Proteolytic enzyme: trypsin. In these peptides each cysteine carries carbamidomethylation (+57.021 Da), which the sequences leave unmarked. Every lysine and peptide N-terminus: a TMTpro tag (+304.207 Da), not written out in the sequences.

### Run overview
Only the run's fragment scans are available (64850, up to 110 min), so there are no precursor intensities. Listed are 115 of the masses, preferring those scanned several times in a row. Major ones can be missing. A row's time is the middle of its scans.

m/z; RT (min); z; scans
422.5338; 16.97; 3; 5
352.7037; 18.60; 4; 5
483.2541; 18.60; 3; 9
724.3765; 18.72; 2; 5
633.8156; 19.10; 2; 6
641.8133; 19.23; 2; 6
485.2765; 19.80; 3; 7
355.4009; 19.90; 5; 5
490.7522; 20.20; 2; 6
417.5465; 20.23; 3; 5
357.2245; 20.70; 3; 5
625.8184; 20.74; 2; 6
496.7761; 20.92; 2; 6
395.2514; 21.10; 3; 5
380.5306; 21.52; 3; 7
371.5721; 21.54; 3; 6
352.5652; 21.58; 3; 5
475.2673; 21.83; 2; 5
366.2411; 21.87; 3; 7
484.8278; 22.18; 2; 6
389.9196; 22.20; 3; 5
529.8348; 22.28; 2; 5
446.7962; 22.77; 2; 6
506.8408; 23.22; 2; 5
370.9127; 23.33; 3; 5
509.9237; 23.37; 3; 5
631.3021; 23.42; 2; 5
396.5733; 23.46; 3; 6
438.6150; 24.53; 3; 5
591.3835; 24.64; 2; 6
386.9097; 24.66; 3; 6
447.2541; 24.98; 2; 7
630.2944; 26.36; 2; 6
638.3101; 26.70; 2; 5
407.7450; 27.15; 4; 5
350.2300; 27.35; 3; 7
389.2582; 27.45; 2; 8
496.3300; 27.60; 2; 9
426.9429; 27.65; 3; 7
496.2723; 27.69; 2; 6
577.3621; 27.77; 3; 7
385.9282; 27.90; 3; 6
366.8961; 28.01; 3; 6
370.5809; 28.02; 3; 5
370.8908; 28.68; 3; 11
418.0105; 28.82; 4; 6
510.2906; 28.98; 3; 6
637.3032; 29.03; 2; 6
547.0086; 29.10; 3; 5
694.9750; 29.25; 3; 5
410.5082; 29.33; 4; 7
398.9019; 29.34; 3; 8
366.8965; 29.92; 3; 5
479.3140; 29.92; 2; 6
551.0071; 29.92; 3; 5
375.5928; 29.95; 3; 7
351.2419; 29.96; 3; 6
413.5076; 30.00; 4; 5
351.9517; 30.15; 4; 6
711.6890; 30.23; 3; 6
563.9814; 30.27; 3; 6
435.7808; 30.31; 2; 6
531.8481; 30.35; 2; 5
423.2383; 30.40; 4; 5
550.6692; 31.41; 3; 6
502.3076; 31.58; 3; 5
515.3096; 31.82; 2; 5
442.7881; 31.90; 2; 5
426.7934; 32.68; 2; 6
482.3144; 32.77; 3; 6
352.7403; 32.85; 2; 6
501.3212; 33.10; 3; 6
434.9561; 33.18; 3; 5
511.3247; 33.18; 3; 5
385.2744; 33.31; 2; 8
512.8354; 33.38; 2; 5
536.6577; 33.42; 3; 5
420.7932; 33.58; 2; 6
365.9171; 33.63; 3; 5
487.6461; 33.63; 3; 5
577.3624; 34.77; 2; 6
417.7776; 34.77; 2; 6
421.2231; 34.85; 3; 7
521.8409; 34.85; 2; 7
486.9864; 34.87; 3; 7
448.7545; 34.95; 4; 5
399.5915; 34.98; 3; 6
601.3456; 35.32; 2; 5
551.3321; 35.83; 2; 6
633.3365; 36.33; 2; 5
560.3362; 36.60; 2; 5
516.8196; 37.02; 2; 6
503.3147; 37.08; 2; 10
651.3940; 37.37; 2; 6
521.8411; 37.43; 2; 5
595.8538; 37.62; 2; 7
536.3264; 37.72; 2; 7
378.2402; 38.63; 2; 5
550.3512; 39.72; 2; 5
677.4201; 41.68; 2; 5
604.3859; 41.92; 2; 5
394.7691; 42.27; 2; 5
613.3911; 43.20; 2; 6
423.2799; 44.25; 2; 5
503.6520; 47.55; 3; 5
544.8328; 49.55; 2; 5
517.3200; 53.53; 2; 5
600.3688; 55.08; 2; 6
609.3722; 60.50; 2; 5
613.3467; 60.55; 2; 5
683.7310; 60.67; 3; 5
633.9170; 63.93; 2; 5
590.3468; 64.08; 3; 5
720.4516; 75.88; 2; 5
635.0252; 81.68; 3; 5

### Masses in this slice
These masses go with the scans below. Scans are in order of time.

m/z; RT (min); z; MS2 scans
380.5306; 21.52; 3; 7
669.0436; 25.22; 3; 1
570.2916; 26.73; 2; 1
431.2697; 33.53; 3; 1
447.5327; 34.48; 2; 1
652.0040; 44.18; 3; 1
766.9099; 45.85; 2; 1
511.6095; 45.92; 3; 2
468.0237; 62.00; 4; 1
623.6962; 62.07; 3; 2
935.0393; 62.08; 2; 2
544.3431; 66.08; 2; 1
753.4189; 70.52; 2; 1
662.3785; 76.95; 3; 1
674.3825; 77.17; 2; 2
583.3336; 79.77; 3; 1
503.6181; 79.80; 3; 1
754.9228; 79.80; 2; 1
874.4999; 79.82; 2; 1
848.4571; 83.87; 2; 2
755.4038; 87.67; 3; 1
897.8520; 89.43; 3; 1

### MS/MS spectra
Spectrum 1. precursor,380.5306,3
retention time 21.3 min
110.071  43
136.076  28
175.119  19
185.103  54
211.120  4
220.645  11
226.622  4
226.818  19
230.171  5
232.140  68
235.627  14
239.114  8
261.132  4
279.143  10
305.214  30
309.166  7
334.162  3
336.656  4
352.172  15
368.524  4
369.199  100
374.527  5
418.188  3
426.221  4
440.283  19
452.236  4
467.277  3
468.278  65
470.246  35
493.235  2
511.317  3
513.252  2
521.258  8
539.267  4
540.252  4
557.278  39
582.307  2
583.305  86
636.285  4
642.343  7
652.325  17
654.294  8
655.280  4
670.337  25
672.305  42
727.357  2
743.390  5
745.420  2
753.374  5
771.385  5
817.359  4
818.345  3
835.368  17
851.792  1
Annotated peaks:
175.119	y1 +R
232.140	y2 +G
369.199	y3 +H
185.103	y3^2
470.246	y4 +T
235.627	y4^2
557.278	y5 +S
279.143	y5^2
672.305	y6 +D
336.656	y6^2
468.278	b1 +Y
583.305	b2 +D
670.337	b3 +S
771.385	b4 +T
352.172	y3-17
452.236	y4-18
226.622	y4-18^2
539.267	y5-18
540.252	y5-17
654.294	y6-18
655.280	y6-17
652.325	b3-18
753.374	b4-18
440.283	a1
642.343	a3
743.390	a4
374.527	precursor-18^3
211.120	internal TH-28
239.114	internal TH
110.071	imm. H
136.076	imm. Y
305.214	tag ion
Putative peptide: YDSTHGR
Confidence: 99%

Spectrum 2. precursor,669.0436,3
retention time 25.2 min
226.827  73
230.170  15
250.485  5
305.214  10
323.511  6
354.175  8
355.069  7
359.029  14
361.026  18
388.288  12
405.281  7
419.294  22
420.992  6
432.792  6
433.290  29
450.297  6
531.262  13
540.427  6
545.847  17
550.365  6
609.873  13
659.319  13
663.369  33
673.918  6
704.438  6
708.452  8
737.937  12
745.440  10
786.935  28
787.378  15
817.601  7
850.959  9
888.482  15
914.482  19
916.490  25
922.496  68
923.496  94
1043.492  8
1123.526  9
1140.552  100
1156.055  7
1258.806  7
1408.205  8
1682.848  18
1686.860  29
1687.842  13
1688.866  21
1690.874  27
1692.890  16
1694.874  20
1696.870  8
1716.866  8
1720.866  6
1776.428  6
Annotated peaks:
531.262	y4
659.319	y5 +Q
787.378	y6 +Q
1043.492	y8 +QQ
1140.552	y9 +P
786.935	y10^2 +K
433.290	b2^2 +QK
545.847	b4^2 +PQ
609.873	b5^2 +Q
737.937	b7^2 +QQ
1123.526	y9-17
405.281	a1
663.369	precursor-17^3
354.175	internal PQQ
305.214	tag ion
Putative peptide: QKPQQQQNQNR
Confidence: 99%

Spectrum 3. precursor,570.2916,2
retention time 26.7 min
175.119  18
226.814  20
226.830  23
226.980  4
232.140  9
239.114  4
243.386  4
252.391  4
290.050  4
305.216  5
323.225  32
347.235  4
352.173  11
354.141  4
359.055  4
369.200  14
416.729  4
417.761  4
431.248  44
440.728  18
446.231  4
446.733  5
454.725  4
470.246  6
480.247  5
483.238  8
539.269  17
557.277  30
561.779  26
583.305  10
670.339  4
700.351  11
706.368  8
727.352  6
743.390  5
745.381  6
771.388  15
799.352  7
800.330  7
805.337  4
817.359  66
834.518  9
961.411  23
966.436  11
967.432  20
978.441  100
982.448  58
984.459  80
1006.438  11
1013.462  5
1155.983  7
Same neutral mass as scan 1, in a different charge state, but 5 min later. Shared peaks include that scan's b2, b3, b4, y1, y2, y3, y4 and y5.
Annotated peaks:
175.119	y1 +R
232.140	y2 +G
369.200	y3 +H
470.246	y4 +T
557.277	y5 +S
583.305	b2 +YD
670.339	b3 +S
771.388	b4 +T
454.725	b5^2 +H
483.238	b6^2 +G
352.173	y3-17
539.269	y5-18
743.390	a4
561.779	precursor-17^2
305.216	tag ion
Putative peptide: YDSTHGR
Confidence: 95%

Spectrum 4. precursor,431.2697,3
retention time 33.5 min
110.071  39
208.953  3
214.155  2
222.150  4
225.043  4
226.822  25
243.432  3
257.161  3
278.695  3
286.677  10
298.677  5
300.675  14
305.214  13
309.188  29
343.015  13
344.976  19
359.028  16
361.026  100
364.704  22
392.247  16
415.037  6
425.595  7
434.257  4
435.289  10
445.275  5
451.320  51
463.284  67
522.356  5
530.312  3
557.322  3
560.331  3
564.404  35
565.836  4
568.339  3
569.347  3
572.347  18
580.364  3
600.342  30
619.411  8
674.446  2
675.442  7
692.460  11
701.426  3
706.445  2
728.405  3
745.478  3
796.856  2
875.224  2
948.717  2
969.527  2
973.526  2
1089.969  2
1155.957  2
Annotated peaks: no ion series assigned
Putative peptide: unidentified

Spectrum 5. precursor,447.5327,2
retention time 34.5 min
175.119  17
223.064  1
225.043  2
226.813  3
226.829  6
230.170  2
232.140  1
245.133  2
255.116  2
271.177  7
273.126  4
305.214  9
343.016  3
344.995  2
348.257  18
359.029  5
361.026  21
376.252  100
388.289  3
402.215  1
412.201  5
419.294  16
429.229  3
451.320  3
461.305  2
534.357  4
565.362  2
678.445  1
Annotated peaks: no ion series assigned
Putative peptide: none found

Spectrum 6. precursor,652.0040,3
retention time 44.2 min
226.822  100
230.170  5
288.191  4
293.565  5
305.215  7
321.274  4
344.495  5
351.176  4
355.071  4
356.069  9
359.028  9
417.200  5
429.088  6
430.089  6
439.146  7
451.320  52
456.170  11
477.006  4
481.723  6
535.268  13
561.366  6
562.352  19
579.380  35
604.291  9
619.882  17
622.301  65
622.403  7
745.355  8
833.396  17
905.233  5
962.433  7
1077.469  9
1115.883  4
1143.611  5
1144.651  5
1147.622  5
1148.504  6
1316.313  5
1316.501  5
Annotated peaks:
451.320	y1 +K
579.380	y2 +Q
535.268	b2 +DD
622.301	b3 +S
833.396	b5 +PN
962.433	b6 +E
1077.469	b7 +D
1148.504	b8 +A
561.366	y2-18
562.352	y2-17
604.291	b3-18
456.170	internal PNED
305.215	tag ion
Putative peptide: DDSPNEDANLQK
Confidence: 99%

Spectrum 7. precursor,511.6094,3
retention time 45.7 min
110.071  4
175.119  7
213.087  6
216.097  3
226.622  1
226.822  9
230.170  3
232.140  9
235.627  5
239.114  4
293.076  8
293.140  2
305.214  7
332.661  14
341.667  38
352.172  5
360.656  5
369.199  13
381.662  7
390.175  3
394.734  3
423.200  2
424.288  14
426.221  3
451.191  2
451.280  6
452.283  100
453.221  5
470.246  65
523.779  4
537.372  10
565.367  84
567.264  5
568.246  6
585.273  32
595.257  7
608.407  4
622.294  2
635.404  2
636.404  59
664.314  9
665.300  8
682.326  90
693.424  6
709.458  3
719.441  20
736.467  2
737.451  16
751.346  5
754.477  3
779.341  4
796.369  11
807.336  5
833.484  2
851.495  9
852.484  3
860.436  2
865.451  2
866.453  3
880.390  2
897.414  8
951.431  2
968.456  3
Annotated peaks:
175.119	y1 +R
232.140	y2 +G
369.199	y3 +H
470.246	y4 +T
235.627	y4^2
585.273	y5 +D
293.140	y5^2
682.326	y6 +P
341.667	y6^2
796.369	y7 +N
897.414	y8 +T
968.456	y9 +A
452.283	b1 +F
565.367	b2 +I
636.404	b3 +A
737.451	b4 +T
851.495	b5 +N
352.172	y3-17
453.221	y4-17
226.622	y4-18^2
567.264	y5-18
568.246	y5-17
664.314	y6-18
665.300	y6-17
332.661	y6-18^2
779.341	y7-17
390.175	y7-17^2
880.390	y8-17
951.431	y9-17
719.441	b4-18
833.484	b5-18
424.288	a1
537.372	a2
608.407	a3
709.458	a4
213.087	internal PD
216.097	internal TN
239.114	internal TH
451.191	internal PDTH
110.071	imm. H
305.214	tag ion
Putative peptide: FIATNPDTHGR
Confidence: 99%

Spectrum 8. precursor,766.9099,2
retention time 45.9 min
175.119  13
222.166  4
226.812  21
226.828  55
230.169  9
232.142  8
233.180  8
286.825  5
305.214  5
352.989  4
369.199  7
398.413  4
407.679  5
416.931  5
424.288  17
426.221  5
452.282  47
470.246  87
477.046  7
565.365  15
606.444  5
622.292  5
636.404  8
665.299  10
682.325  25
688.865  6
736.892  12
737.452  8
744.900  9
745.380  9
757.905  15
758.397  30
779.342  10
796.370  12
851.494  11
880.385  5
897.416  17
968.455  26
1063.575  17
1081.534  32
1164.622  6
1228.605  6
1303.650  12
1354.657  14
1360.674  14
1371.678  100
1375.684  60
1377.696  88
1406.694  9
Same neutral mass as scan 7, at another charge and at about the same time. The peaks in common include that scan's y1, y2, y3, y4, y6, y7, y8 and y9.
Annotated peaks:
175.119	y1 +R
232.142	y2 +G
369.199	y3 +H
470.246	y4 +T
682.325	y6 +PD
796.370	y7 +N
897.416	y8 +T
968.455	y9 +A
1081.534	y10 +I
452.282	b1 +F
565.365	b2 +I
636.404	b3 +A
737.452	b4 +T
851.494	b5 +N
1063.575	b7 +PD
1164.622	b8 +T
665.299	y6-17
779.342	y7-17
880.385	y8-17
424.288	a1
757.905	precursor-18^2
758.397	precursor-17^2
305.214	tag ion
Putative peptide: FIATNPDTHGR
Confidence: 99%

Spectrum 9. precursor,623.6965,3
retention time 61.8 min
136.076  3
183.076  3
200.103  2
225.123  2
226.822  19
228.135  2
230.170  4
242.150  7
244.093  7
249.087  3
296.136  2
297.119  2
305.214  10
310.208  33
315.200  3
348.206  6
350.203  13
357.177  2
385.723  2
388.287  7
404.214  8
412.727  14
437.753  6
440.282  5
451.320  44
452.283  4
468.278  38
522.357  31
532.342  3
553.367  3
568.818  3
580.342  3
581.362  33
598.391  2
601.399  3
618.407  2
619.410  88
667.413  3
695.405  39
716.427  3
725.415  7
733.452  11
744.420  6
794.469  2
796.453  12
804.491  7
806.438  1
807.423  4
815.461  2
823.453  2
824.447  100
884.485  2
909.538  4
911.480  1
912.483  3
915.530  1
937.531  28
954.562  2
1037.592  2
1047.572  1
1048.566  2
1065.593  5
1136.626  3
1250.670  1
Annotated peaks:
451.320	y1 +K
522.357	y2 +A
619.410	y3 +P
310.208	y3^2
733.452	y4 +N
804.491	y5 +A
468.278	b1 +Y
581.362	b2 +I
695.405	b3 +N
824.447	b4 +E
937.531	b5 +L
1065.593	b6 +Q
1136.626	b7 +A
1250.670	b8 +N
601.399	y3-18
716.427	y4-17
915.530	y6-17
806.438	b4-18
807.423	b4-17
1047.572	b6-18
1048.566	b6-17
440.282	a1
553.367	a2
667.413	a3
796.453	a4
909.538	a5
1037.592	a6
200.103	internal QA
228.135	internal IN
242.150	internal LQ
244.093	internal NE
357.177	internal INE
136.076	imm. Y
305.214	tag ion
Putative peptide: YINELQANPAK
Confidence: 99%

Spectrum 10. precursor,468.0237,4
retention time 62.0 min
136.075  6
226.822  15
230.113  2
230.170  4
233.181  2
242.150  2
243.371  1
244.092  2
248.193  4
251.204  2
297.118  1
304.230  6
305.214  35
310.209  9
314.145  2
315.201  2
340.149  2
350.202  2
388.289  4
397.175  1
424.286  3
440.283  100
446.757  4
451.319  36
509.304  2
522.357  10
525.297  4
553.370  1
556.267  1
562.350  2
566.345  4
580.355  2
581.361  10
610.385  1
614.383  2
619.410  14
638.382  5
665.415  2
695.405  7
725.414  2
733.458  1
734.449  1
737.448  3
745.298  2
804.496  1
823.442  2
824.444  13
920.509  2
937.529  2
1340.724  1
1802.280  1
Same neutral mass as scan 9, at another charge and at about the same time. Recurring here: scan 9's b4, b5, y1, y2, y3, y3^2, y4 and y5.
Annotated peaks:
451.319	y1 +K
522.357	y2 +A
619.410	y3 +P
310.209	y3^2
733.458	y4 +N
804.496	y5 +A
581.361	b2 +YI
695.405	b3 +N
824.444	b4 +E
937.529	b5 +L
920.509	b5-17
440.283	a1
553.370	a2
242.150	internal LQ
244.092	internal NE
314.145	internal QAN
136.075	imm. Y
305.214	tag ion
Putative peptide: YINELQANPAK
Confidence: 99%

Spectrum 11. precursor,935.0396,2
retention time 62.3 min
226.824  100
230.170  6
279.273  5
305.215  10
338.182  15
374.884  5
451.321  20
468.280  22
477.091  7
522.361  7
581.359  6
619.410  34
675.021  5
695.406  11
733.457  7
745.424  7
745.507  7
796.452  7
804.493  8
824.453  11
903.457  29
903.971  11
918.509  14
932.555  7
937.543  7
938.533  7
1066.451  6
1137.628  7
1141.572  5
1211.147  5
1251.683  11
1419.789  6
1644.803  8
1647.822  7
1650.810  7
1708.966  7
Same neutral mass as scan 10, in a different charge state and at about the same time. The peaks in common include scan 10's b3, b4, b5, y1, y2, y3, y4 and y5.
Annotated peaks:
451.321	y1 +K
522.361	y2 +A
619.410	y3 +P
733.457	y4 +N
804.493	y5 +A
932.555	y6 +Q
468.280	b1 +Y
581.359	b2 +I
695.406	b3 +N
824.453	b4 +E
937.543	b5 +L
796.452	a4
305.215	tag ion
Putative peptide: YINELQANPAK
Confidence: 99%

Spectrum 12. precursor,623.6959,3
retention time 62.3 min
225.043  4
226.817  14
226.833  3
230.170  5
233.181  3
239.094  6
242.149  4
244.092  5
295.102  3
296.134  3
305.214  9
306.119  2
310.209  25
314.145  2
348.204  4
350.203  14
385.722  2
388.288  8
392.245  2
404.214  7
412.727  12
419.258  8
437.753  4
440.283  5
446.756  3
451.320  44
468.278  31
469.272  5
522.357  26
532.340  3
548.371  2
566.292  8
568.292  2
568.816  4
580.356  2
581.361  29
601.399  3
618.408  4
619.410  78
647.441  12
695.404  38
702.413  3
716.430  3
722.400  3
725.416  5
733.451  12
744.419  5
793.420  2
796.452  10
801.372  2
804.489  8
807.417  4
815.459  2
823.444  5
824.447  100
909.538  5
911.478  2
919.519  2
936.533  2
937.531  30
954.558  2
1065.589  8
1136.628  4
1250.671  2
Same neutral mass as scan 10, in a different charge state and at about the same time. Shared peaks include scan 10's b4, b5, y1, y2, y3, y3^2, y4 and y5.
Annotated peaks:
451.320	y1 +K
522.357	y2 +A
619.410	y3 +P
310.209	y3^2
733.451	y4 +N
804.489	y5 +A
468.278	b1 +Y
581.361	b2 +I
695.404	b3 +N
824.447	b4 +E
937.531	b5 +L
1065.589	b6 +Q
1136.628	b7 +A
1250.671	b8 +N
601.399	y3-18
716.430	y4-17
807.417	b4-17
919.519	b5-18
440.283	a1
796.452	a4
909.538	a5
242.149	internal LQ
244.092	internal NE
314.145	internal QAN
305.214	tag ion
Putative peptide: YINELQANPAK
Confidence: 99%

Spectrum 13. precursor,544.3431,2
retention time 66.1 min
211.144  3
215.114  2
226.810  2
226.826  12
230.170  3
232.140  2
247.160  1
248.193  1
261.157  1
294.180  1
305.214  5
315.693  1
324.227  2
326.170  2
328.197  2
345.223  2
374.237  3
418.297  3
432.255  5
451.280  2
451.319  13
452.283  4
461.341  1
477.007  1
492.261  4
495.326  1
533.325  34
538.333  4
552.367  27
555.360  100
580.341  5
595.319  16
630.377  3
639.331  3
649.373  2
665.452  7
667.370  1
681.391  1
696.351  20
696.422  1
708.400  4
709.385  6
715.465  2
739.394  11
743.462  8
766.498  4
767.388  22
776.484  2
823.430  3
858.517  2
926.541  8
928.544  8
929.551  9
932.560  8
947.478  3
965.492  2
Annotated peaks:
232.140	y2 +GR
345.223	y3 +I
555.360	y5 +PL
418.297	b1 +L
533.325	b2 +D
630.377	b3 +P
743.462	b4 +L
215.114	y2-17
328.197	y3-17
538.333	y5-17
715.465	a4
324.227	internal PLI
326.170	internal DPL
305.214	tag ion
Putative peptide: LDPLIGR
Confidence: 40%
Other candidates: IDPLIGR 40%; none of these 20%
The I/L forms fit the peaks equally well.

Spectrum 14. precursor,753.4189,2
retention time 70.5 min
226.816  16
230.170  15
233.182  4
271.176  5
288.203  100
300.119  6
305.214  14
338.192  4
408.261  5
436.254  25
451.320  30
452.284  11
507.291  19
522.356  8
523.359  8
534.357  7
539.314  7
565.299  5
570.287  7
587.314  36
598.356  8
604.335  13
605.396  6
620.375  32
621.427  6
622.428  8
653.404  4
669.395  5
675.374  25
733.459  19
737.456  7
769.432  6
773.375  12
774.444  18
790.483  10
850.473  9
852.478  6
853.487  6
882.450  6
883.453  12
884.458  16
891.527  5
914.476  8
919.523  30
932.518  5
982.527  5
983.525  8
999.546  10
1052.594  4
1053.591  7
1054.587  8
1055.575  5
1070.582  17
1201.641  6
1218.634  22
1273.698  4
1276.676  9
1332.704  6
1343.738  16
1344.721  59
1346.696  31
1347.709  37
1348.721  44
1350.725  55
Annotated peaks:
288.203	y2 +LR
587.314	y5 +PSD
773.375	y7 +GE
999.546	y9 +LI
1070.582	y10 +A
436.254	b1 +M
507.291	b2 +A
620.375	b3 +L
733.459	b4 +I
790.483	b5 +G
919.523	b6 +E
1218.634	b9 +PSD
271.176	y2-17
570.287	y5-17
982.527	y9-17
408.261	a1
891.527	a6
300.119	internal PSD
305.214	tag ion
Putative peptide: MALIGEPSDLR
Confidence: 99%
Likely also present: NGQAVGTNTIGSSEACMLGGMAM(ox)K, charge 4, m/z 753.12; its peaks: y1 451.320, y2 598.356, b3 604.335, y3 669.395, b4 675.374, b5 774.444, y6 914.476

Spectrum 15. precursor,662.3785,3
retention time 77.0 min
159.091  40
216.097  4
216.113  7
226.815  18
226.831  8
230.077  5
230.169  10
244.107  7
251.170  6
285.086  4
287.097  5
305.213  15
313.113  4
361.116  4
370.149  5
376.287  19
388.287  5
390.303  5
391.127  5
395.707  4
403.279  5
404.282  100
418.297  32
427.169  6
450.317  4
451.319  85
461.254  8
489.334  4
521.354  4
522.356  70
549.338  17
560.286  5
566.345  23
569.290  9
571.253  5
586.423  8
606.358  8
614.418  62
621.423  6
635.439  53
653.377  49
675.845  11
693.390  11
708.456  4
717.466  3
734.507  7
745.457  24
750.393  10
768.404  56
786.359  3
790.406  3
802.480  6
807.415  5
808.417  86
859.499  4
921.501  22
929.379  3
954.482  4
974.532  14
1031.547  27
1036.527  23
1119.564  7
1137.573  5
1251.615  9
Annotated peaks:
451.319	y1 +K
522.356	y2 +A
635.439	y3 +L
734.507	y4 +V
418.297	b1 +I
549.338	b2 +M
606.358	b3 +G
693.390	b4 +S
808.417	b5 +D
921.501	b6 +I
1036.527	b7 +D
1137.573	b8 +T
1251.615	b9 +N
790.406	b5-18
1119.564	b8-18
390.303	a1
216.097	internal TN
391.127	internal MGSD
305.213	tag ion
Putative peptide: IMGSDIDTNVLAK
Confidence: 99%

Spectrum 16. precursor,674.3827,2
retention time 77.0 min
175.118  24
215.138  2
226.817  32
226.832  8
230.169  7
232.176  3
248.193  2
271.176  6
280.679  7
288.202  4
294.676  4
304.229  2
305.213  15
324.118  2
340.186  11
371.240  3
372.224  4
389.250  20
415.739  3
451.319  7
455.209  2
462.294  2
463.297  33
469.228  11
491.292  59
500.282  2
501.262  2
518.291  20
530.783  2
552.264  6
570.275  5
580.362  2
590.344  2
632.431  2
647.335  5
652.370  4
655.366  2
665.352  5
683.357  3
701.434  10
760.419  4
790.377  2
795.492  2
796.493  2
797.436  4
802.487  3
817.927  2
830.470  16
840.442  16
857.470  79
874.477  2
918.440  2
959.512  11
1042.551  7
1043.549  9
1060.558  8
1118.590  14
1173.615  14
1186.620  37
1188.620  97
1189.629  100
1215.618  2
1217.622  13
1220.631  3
Annotated peaks:
175.118	y1 +R
288.202	y2 +L
389.250	y3 +T
518.291	y4 +E
647.335	y5 +E
760.419	y6 +L
857.470	y7 +P
491.292	b1 +W
701.434	b3 +PL
830.470	b4 +E
959.512	b5 +E
1060.558	b6 +T
271.176	y2-17
371.240	y3-18
372.224	y3-17
500.282	y4-18
501.262	y4-17
840.442	y7-17
1042.551	b6-18
463.297	a1
215.138	internal TL
340.186	internal PLE
469.228	internal PLEE
570.275	internal PLEET
683.357	internal PLEETL
305.213	tag ion
1043.549	b6-18 13C
Putative peptide: WPLEETLR
Confidence: 99%

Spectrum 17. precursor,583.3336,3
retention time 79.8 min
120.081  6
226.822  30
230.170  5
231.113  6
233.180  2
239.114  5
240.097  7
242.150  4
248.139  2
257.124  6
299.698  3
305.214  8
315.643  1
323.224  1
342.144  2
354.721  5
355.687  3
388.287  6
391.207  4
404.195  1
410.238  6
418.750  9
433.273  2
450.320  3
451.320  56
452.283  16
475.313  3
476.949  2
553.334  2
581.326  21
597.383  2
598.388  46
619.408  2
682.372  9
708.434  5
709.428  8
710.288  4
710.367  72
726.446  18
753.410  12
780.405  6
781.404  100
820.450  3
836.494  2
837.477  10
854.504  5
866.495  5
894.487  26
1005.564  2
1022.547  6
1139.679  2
Annotated peaks:
451.320	y1 +K
598.388	y2 +F
299.698	y2^2
726.446	y3 +Q
854.504	y4 +Q
452.283	b1 +F
581.326	b2 +E
710.367	b3 +E
781.404	b4 +A
894.487	b5 +I
1022.547	b6 +Q
708.434	y3-18
836.494	y4-18
837.477	y4-17
553.334	a2
682.372	a3
753.410	a4
866.495	a5
242.150	internal IQ
257.124	internal QQ
404.195	internal QQF
120.081	imm. F
305.214	tag ion
Putative peptide: FEEAIQQFK
Confidence: 99%

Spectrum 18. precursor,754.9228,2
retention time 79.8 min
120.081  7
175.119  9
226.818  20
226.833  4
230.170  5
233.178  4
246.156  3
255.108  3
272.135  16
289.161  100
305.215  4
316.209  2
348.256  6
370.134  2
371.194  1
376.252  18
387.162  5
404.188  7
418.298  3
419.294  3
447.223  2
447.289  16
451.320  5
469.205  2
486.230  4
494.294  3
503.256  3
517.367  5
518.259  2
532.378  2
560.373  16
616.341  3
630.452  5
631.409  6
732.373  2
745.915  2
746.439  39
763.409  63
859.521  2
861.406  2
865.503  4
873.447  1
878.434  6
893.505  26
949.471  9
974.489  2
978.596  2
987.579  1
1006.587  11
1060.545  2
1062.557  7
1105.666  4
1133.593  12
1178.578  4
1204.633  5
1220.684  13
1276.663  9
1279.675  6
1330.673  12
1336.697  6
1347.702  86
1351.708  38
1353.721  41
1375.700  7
Annotated peaks:
175.119	y1 +R
289.161	y2 +N
404.188	y3 +D
503.256	y4 +V
616.341	y5 +I
763.409	y6 +F
878.434	y7 +D
949.471	y8 +A
1062.557	y9 +L
1133.593	y10 +A
376.252	b1 +A
447.289	b2 +A
560.373	b3 +L
631.409	b4 +A
746.439	b5 +D
893.505	b6 +F
1006.587	b7 +I
1105.666	b8 +V
1220.684	b9 +D
272.135	y2-17
387.162	y3-17
486.230	y4-17
861.406	y7-17
348.256	a1
419.294	a2
532.378	a3
865.503	a6
978.596	a7
745.915	precursor-18^2
371.194	internal ALAD
447.223	internal LADF
120.081	imm. F
305.215	tag ion
Putative peptide: AALADFIVDNR
Confidence: 99%

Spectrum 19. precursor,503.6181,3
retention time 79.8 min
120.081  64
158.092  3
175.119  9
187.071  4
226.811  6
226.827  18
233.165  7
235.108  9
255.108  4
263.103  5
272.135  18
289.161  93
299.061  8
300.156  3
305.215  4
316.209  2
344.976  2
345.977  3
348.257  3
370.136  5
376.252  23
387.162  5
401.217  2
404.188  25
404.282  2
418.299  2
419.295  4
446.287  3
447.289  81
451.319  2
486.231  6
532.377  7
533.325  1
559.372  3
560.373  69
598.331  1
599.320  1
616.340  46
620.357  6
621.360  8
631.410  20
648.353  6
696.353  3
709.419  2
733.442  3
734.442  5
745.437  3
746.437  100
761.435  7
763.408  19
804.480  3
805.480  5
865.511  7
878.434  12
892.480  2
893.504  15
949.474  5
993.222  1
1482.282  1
The same neutral mass as scan 18, at another charge and at about the same time. Recurring here: that scan's b6, y1, y2, y3, y5, y6, y7 and y8.
Annotated peaks:
175.119	y1 +R
289.161	y2 +N
404.188	y3 +D
616.340	y5 +IV
763.408	y6 +F
878.434	y7 +D
949.474	y8 +A
376.252	b1 +A
447.289	b2 +A
560.373	b3 +L
631.410	b4 +A
746.437	b5 +D
893.504	b6 +F
158.092	y1-17
272.135	y2-17
387.162	y3-17
486.231	y4-17
598.331	y5-18
599.320	y5-17
348.257	a1
419.295	a2
532.377	a3
865.511	a6
187.071	internal AD
235.108	internal DF-28
263.103	internal DF
300.156	internal LAD
120.081	imm. F
305.215	tag ion
Putative peptide: AALADFIVDNR
Confidence: 99%

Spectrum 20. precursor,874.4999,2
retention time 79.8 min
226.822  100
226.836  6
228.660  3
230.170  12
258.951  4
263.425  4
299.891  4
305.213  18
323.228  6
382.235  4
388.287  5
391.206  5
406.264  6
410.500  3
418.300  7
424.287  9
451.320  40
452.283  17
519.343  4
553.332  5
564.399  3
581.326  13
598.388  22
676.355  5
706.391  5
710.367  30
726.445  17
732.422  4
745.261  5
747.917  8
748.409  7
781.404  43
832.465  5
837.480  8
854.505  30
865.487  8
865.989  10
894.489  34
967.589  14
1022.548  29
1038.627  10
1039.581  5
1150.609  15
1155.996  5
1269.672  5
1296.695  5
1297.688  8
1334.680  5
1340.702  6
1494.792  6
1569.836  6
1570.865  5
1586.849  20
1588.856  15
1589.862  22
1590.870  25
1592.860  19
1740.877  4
Same neutral mass as scan 17, in a different charge state and at about the same time. Shared peaks include scan 17's b3, b4, b5, b6, y1, y2, y3 and y4.
Annotated peaks:
451.320	y1 +K
598.388	y2 +F
726.445	y3 +Q
854.505	y4 +Q
967.589	y5 +I
1038.627	y6 +A
452.283	b1 +F
581.326	b2 +E
710.367	b3 +E
781.404	b4 +A
894.489	b5 +I
1022.548	b6 +Q
1150.609	b7 +Q
837.480	y4-17
424.287	a1
553.332	a2
865.487	precursor-18^2
865.989	precursor-17^2
305.213	tag ion
Putative peptide: FEEAIQQFK
Confidence: 99%

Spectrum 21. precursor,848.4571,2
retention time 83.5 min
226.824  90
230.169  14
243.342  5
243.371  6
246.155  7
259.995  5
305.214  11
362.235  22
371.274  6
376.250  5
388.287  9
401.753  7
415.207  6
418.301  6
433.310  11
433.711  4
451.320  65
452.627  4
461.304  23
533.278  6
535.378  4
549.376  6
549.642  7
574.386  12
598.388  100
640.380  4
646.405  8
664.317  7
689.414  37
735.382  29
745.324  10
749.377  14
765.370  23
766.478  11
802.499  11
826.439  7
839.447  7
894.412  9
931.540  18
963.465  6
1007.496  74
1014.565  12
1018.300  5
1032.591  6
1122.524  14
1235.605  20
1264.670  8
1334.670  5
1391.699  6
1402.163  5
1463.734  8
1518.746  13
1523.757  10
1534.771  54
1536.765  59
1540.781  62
Annotated peaks:
246.155	y2 +AR
533.278	y4 +TW
664.317	y5 +M
765.370	y6 +T
894.412	y7 +E
1007.496	y8 +I
1122.524	y9 +D
1235.605	y10 +I
1334.670	y11 +V
362.235	b1 +G
461.304	b2 +V
574.386	b3 +I
689.414	b4 +D
802.499	b5 +I
931.540	b6 +E
1032.591	b7 +T
1264.670	b9 +MT
415.207	y3-17
433.310	a2
839.447	precursor-18^2
305.214	tag ion
Putative peptide: GVIDIETMTWAR
Confidence: 99%

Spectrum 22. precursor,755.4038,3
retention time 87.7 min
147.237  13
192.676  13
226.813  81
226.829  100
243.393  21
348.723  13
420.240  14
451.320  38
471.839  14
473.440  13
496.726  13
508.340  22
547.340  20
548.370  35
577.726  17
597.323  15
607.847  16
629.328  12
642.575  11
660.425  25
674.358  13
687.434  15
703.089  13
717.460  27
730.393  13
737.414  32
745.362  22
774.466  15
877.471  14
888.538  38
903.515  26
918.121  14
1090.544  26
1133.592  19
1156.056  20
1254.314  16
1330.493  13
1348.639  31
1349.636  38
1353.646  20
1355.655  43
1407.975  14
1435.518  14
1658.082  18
Annotated peaks:
730.393	y5
877.471	y6 +F
1133.592	y9 +AGQ
547.340	b2 +EL
660.425	b3 +L
717.460	b4 +G
774.466	b5 +G
903.515	b6 +E
Putative peptide: ELLGGEEVAGQFWQQLR
Confidence: 99%

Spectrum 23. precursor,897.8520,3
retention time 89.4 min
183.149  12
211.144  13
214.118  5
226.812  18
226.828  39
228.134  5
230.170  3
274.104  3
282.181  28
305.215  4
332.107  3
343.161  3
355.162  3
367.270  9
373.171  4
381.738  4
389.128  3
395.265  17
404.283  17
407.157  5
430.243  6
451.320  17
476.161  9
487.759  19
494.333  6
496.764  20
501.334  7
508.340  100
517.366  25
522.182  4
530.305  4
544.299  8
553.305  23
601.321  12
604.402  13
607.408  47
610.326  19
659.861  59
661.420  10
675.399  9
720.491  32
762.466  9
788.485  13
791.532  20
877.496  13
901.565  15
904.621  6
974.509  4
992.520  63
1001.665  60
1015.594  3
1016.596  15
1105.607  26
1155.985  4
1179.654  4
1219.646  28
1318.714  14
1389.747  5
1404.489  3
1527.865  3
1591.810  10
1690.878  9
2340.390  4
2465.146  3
Annotated peaks:
451.320	y1 +K
508.340	y2 +G
607.408	y3 +V
720.491	y4 +L
791.532	y5 +A
904.621	y6 +L
1001.665	y7 +P
501.334	y7^2
404.283	b1 +V
517.366	b2 +L
604.402	b3 +S
661.420	b4 +G
762.466	b5 +T
877.496	b6 +D
992.520	b7 +D
1105.607	b8 +L
1219.646	b9 +N
1318.714	b10 +V
1389.747	b11 +A
1591.810	b13 +SD
1690.878	b14 +V
974.509	b7-18
183.149	internal PL-28
211.144	internal PL
214.118	internal NV
228.134	internal LN
274.104	internal GTD
282.181	internal PLA
332.107	internal TDD
343.161	internal DLN
373.171	internal VASD
389.128	internal GTDD
395.265	internal PLAL
494.333	internal PLALV
305.215	tag ion
Putative peptide: VLSGTDDLNVASDVPLALVGK
Confidence: 99%

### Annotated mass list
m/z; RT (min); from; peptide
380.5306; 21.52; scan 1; YDSTHGR
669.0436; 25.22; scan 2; QKPQQQQNQNR
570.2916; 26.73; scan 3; YDSTHGR
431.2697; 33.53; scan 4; unknown
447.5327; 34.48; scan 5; unknown
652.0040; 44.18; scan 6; DDSPNEDANLQK
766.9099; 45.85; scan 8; FIATNPDTHGR
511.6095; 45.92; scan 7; FIATNPDTHGR
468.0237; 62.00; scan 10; YINELQANPAK
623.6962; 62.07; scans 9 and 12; YINELQANPAK
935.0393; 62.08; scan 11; YINELQANPAK
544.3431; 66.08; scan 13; LDPLIGR (I or L uncertain)
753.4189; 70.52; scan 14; MALIGEPSDLR
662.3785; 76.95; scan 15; IMGSDIDTNVLAK
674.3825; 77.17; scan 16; WPLEETLR
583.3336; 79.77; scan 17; FEEAIQQFK
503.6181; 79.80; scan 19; AALADFIVDNR
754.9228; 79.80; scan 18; AALADFIVDNR
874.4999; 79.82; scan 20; FEEAIQQFK
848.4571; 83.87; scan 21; GVIDIETMTWAR
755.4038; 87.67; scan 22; ELLGGEEVAGQFWQQLR
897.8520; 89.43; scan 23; VLSGTDDLNVASDVPLALVGK